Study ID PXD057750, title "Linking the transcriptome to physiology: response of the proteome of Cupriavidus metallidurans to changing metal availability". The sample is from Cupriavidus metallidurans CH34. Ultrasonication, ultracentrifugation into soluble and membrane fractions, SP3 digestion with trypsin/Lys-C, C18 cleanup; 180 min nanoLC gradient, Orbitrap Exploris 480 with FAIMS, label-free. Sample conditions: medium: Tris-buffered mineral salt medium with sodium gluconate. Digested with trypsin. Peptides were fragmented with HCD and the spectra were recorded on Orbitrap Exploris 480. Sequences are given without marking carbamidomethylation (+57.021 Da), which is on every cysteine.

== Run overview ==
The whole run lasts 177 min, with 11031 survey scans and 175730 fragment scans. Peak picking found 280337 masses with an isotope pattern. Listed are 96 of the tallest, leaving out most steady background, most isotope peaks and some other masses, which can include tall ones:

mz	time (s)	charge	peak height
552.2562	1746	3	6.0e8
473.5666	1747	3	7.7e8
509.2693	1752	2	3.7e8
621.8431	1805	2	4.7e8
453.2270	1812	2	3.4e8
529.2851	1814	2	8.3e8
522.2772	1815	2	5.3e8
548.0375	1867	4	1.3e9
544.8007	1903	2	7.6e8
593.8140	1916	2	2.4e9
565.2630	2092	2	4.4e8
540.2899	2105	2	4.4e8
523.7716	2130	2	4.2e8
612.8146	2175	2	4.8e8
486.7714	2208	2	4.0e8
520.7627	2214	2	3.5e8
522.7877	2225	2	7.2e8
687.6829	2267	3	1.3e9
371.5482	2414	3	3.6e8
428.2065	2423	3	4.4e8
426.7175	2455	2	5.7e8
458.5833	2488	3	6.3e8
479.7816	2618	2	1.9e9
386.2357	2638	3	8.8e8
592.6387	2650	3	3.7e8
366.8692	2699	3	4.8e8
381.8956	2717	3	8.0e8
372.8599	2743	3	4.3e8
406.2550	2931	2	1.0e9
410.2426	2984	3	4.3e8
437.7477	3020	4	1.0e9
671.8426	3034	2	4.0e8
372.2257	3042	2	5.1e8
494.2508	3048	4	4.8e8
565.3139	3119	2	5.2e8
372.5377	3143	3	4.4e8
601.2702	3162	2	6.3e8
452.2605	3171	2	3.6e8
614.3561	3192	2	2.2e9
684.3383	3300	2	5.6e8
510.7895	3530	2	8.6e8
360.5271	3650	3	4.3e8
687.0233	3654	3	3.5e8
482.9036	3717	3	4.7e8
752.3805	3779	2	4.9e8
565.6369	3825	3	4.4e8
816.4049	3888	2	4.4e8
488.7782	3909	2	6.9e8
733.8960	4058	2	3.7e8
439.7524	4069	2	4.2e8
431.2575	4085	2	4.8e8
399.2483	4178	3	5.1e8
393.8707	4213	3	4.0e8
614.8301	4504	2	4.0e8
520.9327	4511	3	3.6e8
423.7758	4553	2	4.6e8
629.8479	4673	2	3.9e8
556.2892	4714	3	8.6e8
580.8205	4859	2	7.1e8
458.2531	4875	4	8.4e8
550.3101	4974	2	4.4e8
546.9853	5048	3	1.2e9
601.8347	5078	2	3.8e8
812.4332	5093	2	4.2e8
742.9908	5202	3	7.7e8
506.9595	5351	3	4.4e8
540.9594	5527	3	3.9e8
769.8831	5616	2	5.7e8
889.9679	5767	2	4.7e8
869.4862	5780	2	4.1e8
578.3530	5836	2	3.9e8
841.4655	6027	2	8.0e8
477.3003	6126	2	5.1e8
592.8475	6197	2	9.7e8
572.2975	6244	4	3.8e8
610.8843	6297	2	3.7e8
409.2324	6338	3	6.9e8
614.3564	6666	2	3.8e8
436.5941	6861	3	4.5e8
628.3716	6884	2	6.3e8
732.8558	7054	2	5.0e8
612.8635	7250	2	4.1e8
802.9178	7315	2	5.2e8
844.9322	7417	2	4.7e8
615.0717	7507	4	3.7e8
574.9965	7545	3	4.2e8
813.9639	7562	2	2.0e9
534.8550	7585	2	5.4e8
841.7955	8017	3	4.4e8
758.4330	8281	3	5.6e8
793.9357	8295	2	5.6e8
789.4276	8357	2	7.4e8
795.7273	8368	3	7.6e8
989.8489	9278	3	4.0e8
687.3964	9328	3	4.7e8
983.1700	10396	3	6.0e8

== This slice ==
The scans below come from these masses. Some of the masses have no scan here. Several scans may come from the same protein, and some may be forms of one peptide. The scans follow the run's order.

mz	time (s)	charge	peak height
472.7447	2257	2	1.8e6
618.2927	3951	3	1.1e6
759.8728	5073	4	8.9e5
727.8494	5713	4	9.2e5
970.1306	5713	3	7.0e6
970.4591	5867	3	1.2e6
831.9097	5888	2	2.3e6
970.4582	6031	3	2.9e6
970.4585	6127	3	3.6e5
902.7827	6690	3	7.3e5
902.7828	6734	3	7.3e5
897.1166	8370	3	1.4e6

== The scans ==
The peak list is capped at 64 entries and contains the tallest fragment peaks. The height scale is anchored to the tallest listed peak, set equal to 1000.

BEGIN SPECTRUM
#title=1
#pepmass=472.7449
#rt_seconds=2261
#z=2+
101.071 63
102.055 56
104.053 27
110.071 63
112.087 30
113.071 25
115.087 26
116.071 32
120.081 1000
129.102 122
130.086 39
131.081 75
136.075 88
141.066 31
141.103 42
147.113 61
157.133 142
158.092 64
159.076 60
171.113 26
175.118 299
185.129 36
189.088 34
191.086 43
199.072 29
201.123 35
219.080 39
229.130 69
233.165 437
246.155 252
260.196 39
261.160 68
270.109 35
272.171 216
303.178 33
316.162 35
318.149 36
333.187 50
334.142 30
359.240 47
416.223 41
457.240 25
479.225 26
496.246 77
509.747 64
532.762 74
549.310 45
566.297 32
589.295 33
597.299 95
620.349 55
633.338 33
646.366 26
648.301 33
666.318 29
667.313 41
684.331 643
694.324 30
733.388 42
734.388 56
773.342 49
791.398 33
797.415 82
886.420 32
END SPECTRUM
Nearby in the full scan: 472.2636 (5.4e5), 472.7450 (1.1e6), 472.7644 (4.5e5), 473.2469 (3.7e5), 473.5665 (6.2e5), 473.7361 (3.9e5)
Top candidate: FLSTYSAR
Confidence: confident
From: Peptidase required for the maturation and secretion of the antibiotic peptide MccB17 (pmbA, Q1LK79)
Marked peaks:
* 175.118 = y1
* 246.155 = y2
* 333.187 = y3
* 496.246 = y4
* 597.299 = y5
* 684.331 = y6
* 797.415 = y7
* 261.160 = b2
* 158.092 = y1-NH3
* 229.130 = y2-NH3
* 316.162 = y3-NH3
* 479.225 = y4-NH3
* 666.318 = y6-H2O
* 233.165 = a2
* 131.081 = internal-SA-CO
* 141.066 = internal-SA-H2O
* 159.076 = internal-SA
* 189.088 = internal-ST
* 201.123 = internal-LS
* 112.087 = R-NH3 immonium
* 120.081 = F immonium
* 136.075 = Y immonium

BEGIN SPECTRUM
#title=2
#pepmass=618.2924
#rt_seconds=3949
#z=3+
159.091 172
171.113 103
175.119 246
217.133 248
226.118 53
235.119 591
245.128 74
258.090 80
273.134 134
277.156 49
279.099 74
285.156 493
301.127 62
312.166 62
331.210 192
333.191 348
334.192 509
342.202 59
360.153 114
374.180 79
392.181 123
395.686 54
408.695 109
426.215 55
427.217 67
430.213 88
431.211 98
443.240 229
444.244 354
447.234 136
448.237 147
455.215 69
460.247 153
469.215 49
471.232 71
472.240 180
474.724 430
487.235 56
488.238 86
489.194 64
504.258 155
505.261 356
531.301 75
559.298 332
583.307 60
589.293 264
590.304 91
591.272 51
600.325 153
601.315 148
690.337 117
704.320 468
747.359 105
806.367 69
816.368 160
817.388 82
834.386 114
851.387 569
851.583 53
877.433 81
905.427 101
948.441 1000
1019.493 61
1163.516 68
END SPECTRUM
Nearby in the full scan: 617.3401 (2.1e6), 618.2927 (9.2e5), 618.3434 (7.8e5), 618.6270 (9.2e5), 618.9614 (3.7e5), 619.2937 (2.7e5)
Top candidate: PHVPGAMGSAPFDEEGVR
Confidence: confident
From: Peptidase required for the maturation and secretion of the antibiotic peptide MccB17 (pmbA, Q1LK79)
Marked peaks:
* 175.119 = y1
* 331.210 = y3
* 460.247 = y4
* 589.293 = y5
* 704.320 = y6
* 851.387 = y7
* 948.441 = y8
* 474.724 = y8++
* 235.119 = b2
* 559.298 = b6
* 690.337 = b7
* 747.359 = b8
* 374.180 = b8++
* 834.386 = b9
* 905.427 = b10
* 408.695 = b9-H2O++
* 531.301 = a6
* 877.433 = a10
* 217.133 = internal-PF-CO
* 226.118 = internal-PGA
* 245.128 = internal-PF
* 360.153 = internal-PFD
* 489.194 = internal-PFDE

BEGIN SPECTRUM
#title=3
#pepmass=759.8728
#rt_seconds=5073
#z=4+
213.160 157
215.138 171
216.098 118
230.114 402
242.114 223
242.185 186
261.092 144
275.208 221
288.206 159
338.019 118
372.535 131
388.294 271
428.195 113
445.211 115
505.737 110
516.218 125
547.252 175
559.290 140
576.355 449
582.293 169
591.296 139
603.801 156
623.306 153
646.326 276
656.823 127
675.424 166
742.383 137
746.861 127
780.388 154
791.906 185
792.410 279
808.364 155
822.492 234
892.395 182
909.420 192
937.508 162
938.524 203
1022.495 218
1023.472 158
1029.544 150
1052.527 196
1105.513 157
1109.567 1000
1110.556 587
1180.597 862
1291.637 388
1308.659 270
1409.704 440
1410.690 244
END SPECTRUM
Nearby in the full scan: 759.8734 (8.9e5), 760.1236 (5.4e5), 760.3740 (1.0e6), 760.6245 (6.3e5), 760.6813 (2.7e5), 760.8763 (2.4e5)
Top candidate: TTGNAGGSHNLTLTSSQTQAGDDFVGMLKK
Confidence: probable
From: Peptidase required for the maturation and secretion of the antibiotic peptide MccB17 (pmbA, Q1LK79)
Marked peaks:
* 275.208 = y2
* 388.294 = y3
* 576.355 = y5
* 675.424 = y6
* 822.492 = y7
* 937.508 = y8
* 1052.527 = y9
* 1109.567 = y10
* 1180.597 = y11
* 1308.659 = y12
* 1409.704 = y13
* 445.211 = b5
* 505.737 = b11++
* 582.293 = y11-NH3++
* 1291.637 = y12-NH3
* 646.326 = y12-NH3++
* 242.114 = b3-H2O
* 547.252 = b12-H2O++
* 603.801 = b13-H2O++
* 215.138 = internal-LT
* 216.098 = internal-SQ
* 230.114 = internal-QT
* 242.185 = internal-LK

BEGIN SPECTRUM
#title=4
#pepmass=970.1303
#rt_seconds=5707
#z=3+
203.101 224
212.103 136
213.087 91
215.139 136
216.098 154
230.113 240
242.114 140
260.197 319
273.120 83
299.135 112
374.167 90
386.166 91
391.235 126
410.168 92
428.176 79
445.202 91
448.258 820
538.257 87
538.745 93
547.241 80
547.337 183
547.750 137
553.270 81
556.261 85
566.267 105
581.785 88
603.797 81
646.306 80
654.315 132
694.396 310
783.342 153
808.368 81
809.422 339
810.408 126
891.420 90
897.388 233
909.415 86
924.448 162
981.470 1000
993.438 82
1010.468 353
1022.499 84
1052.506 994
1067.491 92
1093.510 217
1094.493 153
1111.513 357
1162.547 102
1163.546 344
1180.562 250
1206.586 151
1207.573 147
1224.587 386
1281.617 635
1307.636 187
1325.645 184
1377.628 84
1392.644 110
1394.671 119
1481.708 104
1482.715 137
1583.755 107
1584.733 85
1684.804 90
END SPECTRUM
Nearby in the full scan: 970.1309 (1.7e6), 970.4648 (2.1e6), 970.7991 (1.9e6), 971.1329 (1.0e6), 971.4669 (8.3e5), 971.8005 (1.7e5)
Against scan 3, the neutral mass is about 128.09 Da lighter. The peaks in common include that scan's b5. Shifted by that mass: scan 3's y3 to 260.197 (y2 here), y5 to 448.258 (y4 here), y7 to 694.396 (y6 here), y8 to 809.422 (y7 here), y9 to 924.448 (y8 here).
Top candidate: TTGNAGGSHNLTLTSSQTQAGDDFVGMLK
Confidence: confident
From: Peptidase required for the maturation and secretion of the antibiotic peptide MccB17 (pmbA, Q1LK79)
Marked peaks:
* 260.197 = y2
* 391.235 = y3
* 448.258 = y4
* 694.396 = y6
* 809.422 = y7
* 924.448 = y8
* 981.470 = y9
* 1052.506 = y10
* 1180.562 = y11
* 1281.617 = y12
* 1583.755 = y15
* 1684.804 = y16
* 203.101 = b2
* 374.167 = b4
* 445.202 = b5
* 783.342 = b9
* 897.388 = b10
* 1010.468 = b11
* 1111.513 = b12
* 556.261 = b12++
* 1224.587 = b13
* 1325.645 = b14
* 1162.547 = y11-H2O
* 1163.546 = y11-NH3
* 581.785 = y11-H2O++
* 1392.644 = y13-NH3
* 242.114 = b3-H2O
* 428.176 = b5-NH3
* 993.438 = b11-NH3
* 1093.510 = b12-H2O
* 1094.493 = b12-NH3
* 547.750 = b12-NH3++
* 1206.586 = b13-H2O
* 1207.573 = b13-NH3
* 603.797 = b13-H2O++
* 1307.636 = b14-H2O
* 654.315 = b14-H2O++
* 1394.671 = b15-H2O
* 1481.708 = b16-H2O
* 212.103 = internal-QT-H2O
* 215.139 = internal-LT
* 216.098 = internal-SQ
* 230.113 = internal-QT
* 273.120 = internal-TGN
* 1482.715 = b16-H2O isotope

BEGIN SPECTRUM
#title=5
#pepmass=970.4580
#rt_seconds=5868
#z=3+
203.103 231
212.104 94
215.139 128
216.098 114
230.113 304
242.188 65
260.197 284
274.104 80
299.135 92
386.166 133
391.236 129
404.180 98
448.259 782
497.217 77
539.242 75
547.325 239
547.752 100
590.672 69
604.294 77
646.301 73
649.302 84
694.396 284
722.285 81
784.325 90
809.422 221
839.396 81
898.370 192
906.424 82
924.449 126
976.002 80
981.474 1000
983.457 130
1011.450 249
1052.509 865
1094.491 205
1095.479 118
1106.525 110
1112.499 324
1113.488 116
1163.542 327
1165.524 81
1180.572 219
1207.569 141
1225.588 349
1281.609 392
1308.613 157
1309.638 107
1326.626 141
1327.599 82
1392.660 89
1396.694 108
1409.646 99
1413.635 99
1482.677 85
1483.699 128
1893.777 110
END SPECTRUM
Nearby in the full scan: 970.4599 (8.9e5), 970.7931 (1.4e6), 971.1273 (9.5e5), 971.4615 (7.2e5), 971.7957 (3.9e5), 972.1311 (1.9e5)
Compared with scan 4, the neutral mass is about 0.98 Da heavier. Shared peaks include scan 4's y4, y6, y7, y8, y9, y10, y11 and y12. Moved by the same mass: scan 4's b9 to 784.325, b10 to 898.370, b11 to 1011.450, b12 to 1112.499, b13 to 1225.588.
Top candidate: TTGN(+0.98)AGGSHNLTLTSSQTQAGDDFVGMLK
Confidence: likely
Could also be: TTGNAGGSHN(+0.98)LTLTSSQTQAGDDFVGMLK [unlikely]
From: Peptidase required for the maturation and secretion of the antibiotic peptide MccB17 (pmbA, Q1LK79)
Marked peaks (top candidate):
* 260.197 = y2
* 391.236 = y3
* 448.259 = y4
* 547.325 = y5
* 694.396 = y6
* 809.422 = y7
* 924.449 = y8
* 981.474 = y9
* 1052.509 = y10
* 1180.572 = y11
* 1281.609 = y12
* 203.103 = b2
* 784.325 = b9
* 898.370 = b10
* 1011.450 = b11
* 1112.499 = b12
* 1225.588 = b13
* 1326.626 = b14
* 242.188 = y2-H2O
* 1163.542 = y11-NH3
* 1392.660 = y13-NH3
* 497.217 = b11-H2O++
* 1094.491 = b12-H2O
* 1095.479 = b12-NH3
* 547.752 = b12-H2O++
* 1207.569 = b13-H2O
* 604.294 = b13-H2O++
* 1308.613 = b14-H2O
* 1482.677 = b16-H2O
* 983.457 = a11
* 212.104 = internal-QT-H2O
* 215.139 = internal-LT
* 216.098 = internal-SQ
* 230.113 = internal-QT
* 274.104 = internal-TGN(+0.98)
* 404.180 = internal-TSSQ

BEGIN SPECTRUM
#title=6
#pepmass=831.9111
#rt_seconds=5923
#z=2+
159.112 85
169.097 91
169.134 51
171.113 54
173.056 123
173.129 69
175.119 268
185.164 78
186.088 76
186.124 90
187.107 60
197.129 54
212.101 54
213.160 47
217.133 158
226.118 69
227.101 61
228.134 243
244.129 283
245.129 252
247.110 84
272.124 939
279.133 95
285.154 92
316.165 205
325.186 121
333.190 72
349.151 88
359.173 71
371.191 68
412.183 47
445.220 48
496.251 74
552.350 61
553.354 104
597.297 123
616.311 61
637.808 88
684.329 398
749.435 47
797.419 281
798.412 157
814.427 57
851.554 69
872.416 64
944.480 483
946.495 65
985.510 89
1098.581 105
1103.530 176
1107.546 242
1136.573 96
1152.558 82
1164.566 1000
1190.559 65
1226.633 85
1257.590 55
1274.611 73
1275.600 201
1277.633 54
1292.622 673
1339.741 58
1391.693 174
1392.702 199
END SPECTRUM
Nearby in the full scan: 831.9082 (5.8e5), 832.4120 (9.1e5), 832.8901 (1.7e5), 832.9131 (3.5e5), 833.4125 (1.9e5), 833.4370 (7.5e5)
Relative to scan 1, this peptide measures about 718.33 Da heavier. Recurring here: that scan's y1, y3, y4, y5, y6 and y7.
Top candidate: DGVVQGYFLSTYSAR
Confidence: confident
From: Peptidase required for the maturation and secretion of the antibiotic peptide MccB17 (pmbA, Q1LK79)
Marked peaks:
* 175.119 = y1
* 333.190 = y3
* 496.251 = y4
* 597.297 = y5
* 684.329 = y6
* 797.419 = y7
* 944.480 = y8
* 1107.546 = y9
* 1164.566 = y10
* 1292.622 = y11
* 1391.693 = y12
* 173.056 = b2
* 272.124 = b3
* 371.191 = b4
* 316.165 = y3-NH3
* 1274.611 = y11-H2O
* 1275.600 = y11-NH3
* 637.808 = y11-H2O++
* 244.129 = a3
* 186.088 = internal-QG
* 228.134 = internal-VQ
* 285.154 = internal-VQG
* 349.151 = internal-QGY
* 1392.702 = y12 isotope

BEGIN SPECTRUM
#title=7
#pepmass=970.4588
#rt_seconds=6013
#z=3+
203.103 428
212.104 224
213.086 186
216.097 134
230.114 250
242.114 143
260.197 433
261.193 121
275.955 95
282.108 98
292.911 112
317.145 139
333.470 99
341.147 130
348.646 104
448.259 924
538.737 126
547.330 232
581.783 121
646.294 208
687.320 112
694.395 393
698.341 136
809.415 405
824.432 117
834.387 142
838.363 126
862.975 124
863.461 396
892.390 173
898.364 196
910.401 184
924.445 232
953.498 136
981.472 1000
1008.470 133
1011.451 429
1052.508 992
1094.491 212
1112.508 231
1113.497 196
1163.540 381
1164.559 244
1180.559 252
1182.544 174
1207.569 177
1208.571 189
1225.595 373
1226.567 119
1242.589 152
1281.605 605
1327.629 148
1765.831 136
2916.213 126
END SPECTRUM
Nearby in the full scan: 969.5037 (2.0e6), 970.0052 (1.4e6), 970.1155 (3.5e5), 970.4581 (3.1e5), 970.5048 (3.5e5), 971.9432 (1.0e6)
Relative to scan 4, the neutral mass is about 0.99 Da heavier. Recurring here: that scan's y4, y6, y7, y8, y9, y10, y11 and y12. Shifted by that mass: that scan's b10 to 898.364, b11 to 1011.451, b12 to 1112.508, b13 to 1225.595.
Top candidate: TTGN(+0.98)AGGSHNLTLTSSQTQAGDDFVGMLK
Confidence: possible
Could also be: TTGNAGGSHN(+0.98)LTLTSSQTQAGDDFVGMLK [possible]
From: Peptidase required for the maturation and secretion of the antibiotic peptide MccB17 (pmbA, Q1LK79)
Marked peaks (top candidate):
* 260.197 = y2
* 448.259 = y4
* 547.330 = y5
* 694.395 = y6
* 809.415 = y7
* 924.445 = y8
* 981.472 = y9
* 1052.508 = y10
* 1180.559 = y11
* 1281.605 = y12
* 203.103 = b2
* 898.364 = b10
* 1011.451 = b11
* 1112.508 = b12
* 1225.595 = b13
* 1163.540 = y11-NH3
* 581.783 = y11-H2O++
* 834.387 = y16-NH3++
* 242.114 = b3-H2O
* 1094.491 = b12-H2O
* 1207.569 = b13-H2O
* 1208.571 = b13-NH3
* 698.341 = b15-H2O++
* 212.104 = internal-QT-H2O
* 216.097 = internal-SQ
* 230.114 = internal-QT
* 317.145 = internal-SQT

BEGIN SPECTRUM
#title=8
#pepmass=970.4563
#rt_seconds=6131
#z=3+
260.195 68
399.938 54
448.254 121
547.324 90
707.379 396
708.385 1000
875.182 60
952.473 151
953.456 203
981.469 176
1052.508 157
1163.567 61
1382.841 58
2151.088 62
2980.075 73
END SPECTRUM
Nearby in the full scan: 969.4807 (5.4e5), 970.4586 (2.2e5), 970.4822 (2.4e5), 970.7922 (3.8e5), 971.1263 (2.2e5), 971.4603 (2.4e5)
Top candidate: TTGNAGGSHN(+0.98)LTLTSSQTQAGDDFVGMLK
Confidence: unlikely
Could also be: TTGN(+0.98)AGGSHNLTLTSSQTQAGDDFVGMLK [unlikely]; TTGNAGGSHNLTLTSSQ(+0.98)TQAGDDFVGMLK [unlikely]
From: Peptidase required for the maturation and secretion of the antibiotic peptide MccB17 (pmbA, Q1LK79), if the peptide is right
Marked peaks (top candidate):
* 260.195 = y2
* 448.254 = y4
* 547.324 = y5
* 981.469 = y9
* 1052.508 = y10

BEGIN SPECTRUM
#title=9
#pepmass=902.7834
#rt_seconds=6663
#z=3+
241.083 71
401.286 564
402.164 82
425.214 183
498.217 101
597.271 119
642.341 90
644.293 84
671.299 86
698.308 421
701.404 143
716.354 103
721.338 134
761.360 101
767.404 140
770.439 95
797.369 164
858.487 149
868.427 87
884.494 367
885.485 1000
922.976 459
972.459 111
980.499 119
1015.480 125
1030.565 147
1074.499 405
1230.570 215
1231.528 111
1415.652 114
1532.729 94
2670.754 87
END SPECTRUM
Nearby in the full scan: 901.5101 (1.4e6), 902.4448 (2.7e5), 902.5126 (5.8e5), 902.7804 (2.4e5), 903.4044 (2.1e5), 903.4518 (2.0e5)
Top candidate: KMGTGLLVTELM(+15.99)GQGVNYVTGDYSR via the M+1 peak
Confidence: probable
From: Peptidase required for the maturation and secretion of the antibiotic peptide MccB17 (pmbA, Q1LK79)
Marked peaks:
* 425.214 = y3
* 597.271 = y5
* 698.308 = y6
* 797.369 = y7
* 1074.499 = y9
* 1230.570 = y11
* 1415.652 = y13
* 701.404 = b7
* 1030.565 = b10
* 671.299 = y12-NH3++
* 884.494 = b9-NH3

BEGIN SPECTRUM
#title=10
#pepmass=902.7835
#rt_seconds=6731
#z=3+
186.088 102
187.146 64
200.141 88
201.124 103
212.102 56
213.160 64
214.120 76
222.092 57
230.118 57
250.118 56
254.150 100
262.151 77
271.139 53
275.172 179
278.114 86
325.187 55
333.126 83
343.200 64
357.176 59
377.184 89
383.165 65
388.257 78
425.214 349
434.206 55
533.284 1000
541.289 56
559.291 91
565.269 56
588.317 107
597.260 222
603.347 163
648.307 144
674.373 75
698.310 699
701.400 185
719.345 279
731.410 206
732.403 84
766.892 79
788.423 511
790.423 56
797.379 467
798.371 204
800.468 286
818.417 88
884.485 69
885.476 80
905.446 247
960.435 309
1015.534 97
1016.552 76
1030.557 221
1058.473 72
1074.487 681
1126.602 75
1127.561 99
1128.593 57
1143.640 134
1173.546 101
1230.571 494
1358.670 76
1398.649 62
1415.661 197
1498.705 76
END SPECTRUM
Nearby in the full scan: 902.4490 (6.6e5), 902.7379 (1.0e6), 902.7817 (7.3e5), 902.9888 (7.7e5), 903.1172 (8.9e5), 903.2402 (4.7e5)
Top candidate: KMGTGLLVTELM(+15.99)GQGVNYVTGDYSR via the M+1 peak
Confidence: confident
From: Peptidase required for the maturation and secretion of the antibiotic peptide MccB17 (pmbA, Q1LK79)
Marked peaks:
* 262.151 = y2
* 425.214 = y3
* 597.260 = y5
* 698.310 = y6
* 797.379 = y7
* 960.435 = y8
* 1074.487 = y9
* 1173.546 = y10
* 1230.571 = y11
* 1415.661 = y13
* 588.317 = b6
* 701.400 = b7
* 800.468 = b8
* 1030.557 = b10
* 1143.640 = b11
* 766.892 = b15++
* 884.485 = b9-NH3
* 1126.602 = b11-NH3
* 186.088 = internal-GQ
* 201.124 = internal-VT
* 213.160 = internal-LV
* 214.120 = internal-VN
* 250.118 = internal-NY-CO
* 271.139 = internal-GVN
* 278.114 = internal-NY
* 377.184 = internal-VNY
* 434.206 = internal-GVNY

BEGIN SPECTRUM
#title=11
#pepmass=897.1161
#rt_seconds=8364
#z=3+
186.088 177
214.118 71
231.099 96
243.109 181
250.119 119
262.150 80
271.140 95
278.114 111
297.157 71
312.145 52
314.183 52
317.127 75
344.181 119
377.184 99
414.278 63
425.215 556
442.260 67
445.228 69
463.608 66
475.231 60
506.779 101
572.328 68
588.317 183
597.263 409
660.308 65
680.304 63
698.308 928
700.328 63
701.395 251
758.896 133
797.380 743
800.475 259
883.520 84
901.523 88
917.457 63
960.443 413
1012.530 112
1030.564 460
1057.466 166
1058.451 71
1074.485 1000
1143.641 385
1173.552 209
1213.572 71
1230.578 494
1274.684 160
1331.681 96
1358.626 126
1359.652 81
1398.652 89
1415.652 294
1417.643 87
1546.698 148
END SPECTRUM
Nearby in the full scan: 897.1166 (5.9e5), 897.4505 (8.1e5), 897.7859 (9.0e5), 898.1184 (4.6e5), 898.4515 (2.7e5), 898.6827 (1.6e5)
Top candidate: KMGTGLLVTELMGQGVNYVTGDYSR
Confidence: confident
From: Peptidase required for the maturation and secretion of the antibiotic peptide MccB17 (pmbA, Q1LK79)
Marked peaks:
* 262.150 = y2
* 425.215 = y3
* 597.263 = y5
* 698.308 = y6
* 797.380 = y7
* 960.443 = y8
* 1074.485 = y9
* 1173.552 = y10
* 1230.578 = y11
* 1358.626 = y12
* 1415.652 = y13
* 1546.698 = y14
* 475.231 = b5
* 588.317 = b6
* 701.395 = b7
* 800.475 = b8
* 901.523 = b9
* 1030.564 = b10
* 1143.641 = b11
* 572.328 = b11++
* 1274.684 = b12
* 758.896 = b15++
* 680.304 = y6-H2O
* 1057.466 = y9-NH3
* 883.520 = b9-H2O
* 442.260 = b9-H2O++
* 506.779 = b10-H2O++
* 186.088 = internal-GQ
* 214.118 = internal-VN
* 231.099 = internal-TE
* 243.109 = internal-GQG
* 250.119 = internal-NY-CO
* 271.140 = internal-GVN
* 278.114 = internal-NY
* 317.127 = internal-MGQ
* 344.181 = internal-TEL
* 377.184 = internal-VNY

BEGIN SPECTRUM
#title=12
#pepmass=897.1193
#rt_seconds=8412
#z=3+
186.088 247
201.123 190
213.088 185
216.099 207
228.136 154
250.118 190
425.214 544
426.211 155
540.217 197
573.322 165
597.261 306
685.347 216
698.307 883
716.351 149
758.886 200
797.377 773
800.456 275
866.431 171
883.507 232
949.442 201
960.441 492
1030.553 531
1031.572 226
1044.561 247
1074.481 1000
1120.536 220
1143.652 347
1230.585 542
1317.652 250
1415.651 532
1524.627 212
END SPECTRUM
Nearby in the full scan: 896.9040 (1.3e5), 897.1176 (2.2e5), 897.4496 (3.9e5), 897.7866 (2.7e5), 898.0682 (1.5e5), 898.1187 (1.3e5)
The same precursor as scan 11. Recurring here: that scan's y3, y5, y6, y7, y8, y9, y11 and y13.
Top candidate: KMGTGLLVTELMGQGVNYVTGDYSR
Confidence: confident
From: Peptidase required for the maturation and secretion of the antibiotic peptide MccB17 (pmbA, Q1LK79)
Marked peaks:
* 425.214 = y3
* 597.261 = y5
* 698.307 = y6
* 797.377 = y7
* 960.441 = y8
* 1074.481 = y9
* 1230.585 = y11
* 1415.651 = y13
* 800.456 = b8
* 1030.553 = b10
* 1143.652 = b11
* 758.886 = b15++
* 883.507 = b9-H2O
* 186.088 = internal-GQ
* 201.123 = internal-VT
* 216.099 = internal-GTG

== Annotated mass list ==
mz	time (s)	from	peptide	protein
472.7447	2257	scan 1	FLSTYSAR	pmbA
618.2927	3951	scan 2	PHVPGAMGSAPFDEEGVR	pmbA
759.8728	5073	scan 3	TTGNAGGSHNLTLTSSQTQAGDDFVGMLKK	pmbA
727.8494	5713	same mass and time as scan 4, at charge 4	TTGNAGGSHNLTLTSSQTQAGDDFVGMLK	pmbA
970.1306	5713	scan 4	TTGNAGGSHNLTLTSSQTQAGDDFVGMLK	pmbA
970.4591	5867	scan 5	TTGN(+0.98)AGGSHNLTLTSSQTQAGDDFVGMLK (site uncertain)	pmbA
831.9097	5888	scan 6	DGVVQGYFLSTYSAR	pmbA
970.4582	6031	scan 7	TTGN(+0.98)AGGSHNLTLTSSQTQAGDDFVGMLK (site uncertain)	pmbA
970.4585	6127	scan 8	TTGNAGGSHN(+0.98)LTLTSSQTQAGDDFVGMLK (only a guess)	pmbA, if the peptide is right
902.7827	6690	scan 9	KMGTGLLVTELM(+15.99)GQGVNYVTGDYSR via the M+1 peak	pmbA
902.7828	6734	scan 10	KMGTGLLVTELM(+15.99)GQGVNYVTGDYSR via the M+1 peak	pmbA
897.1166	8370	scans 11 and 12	KMGTGLLVTELMGQGVNYVTGDYSR	pmbA

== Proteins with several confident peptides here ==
- Scans 1, 2, 3, 4, 5, 6, 7, 9, 10, 11 and 12: 6 peptides of Peptidase required for the maturation and secretion of the antibiotic peptide MccB17 (pmbA, Q1LK79). These scans cover residues 296-313, 322-336 and 342-395 of its 455 residues. Scan 8 may belong here too.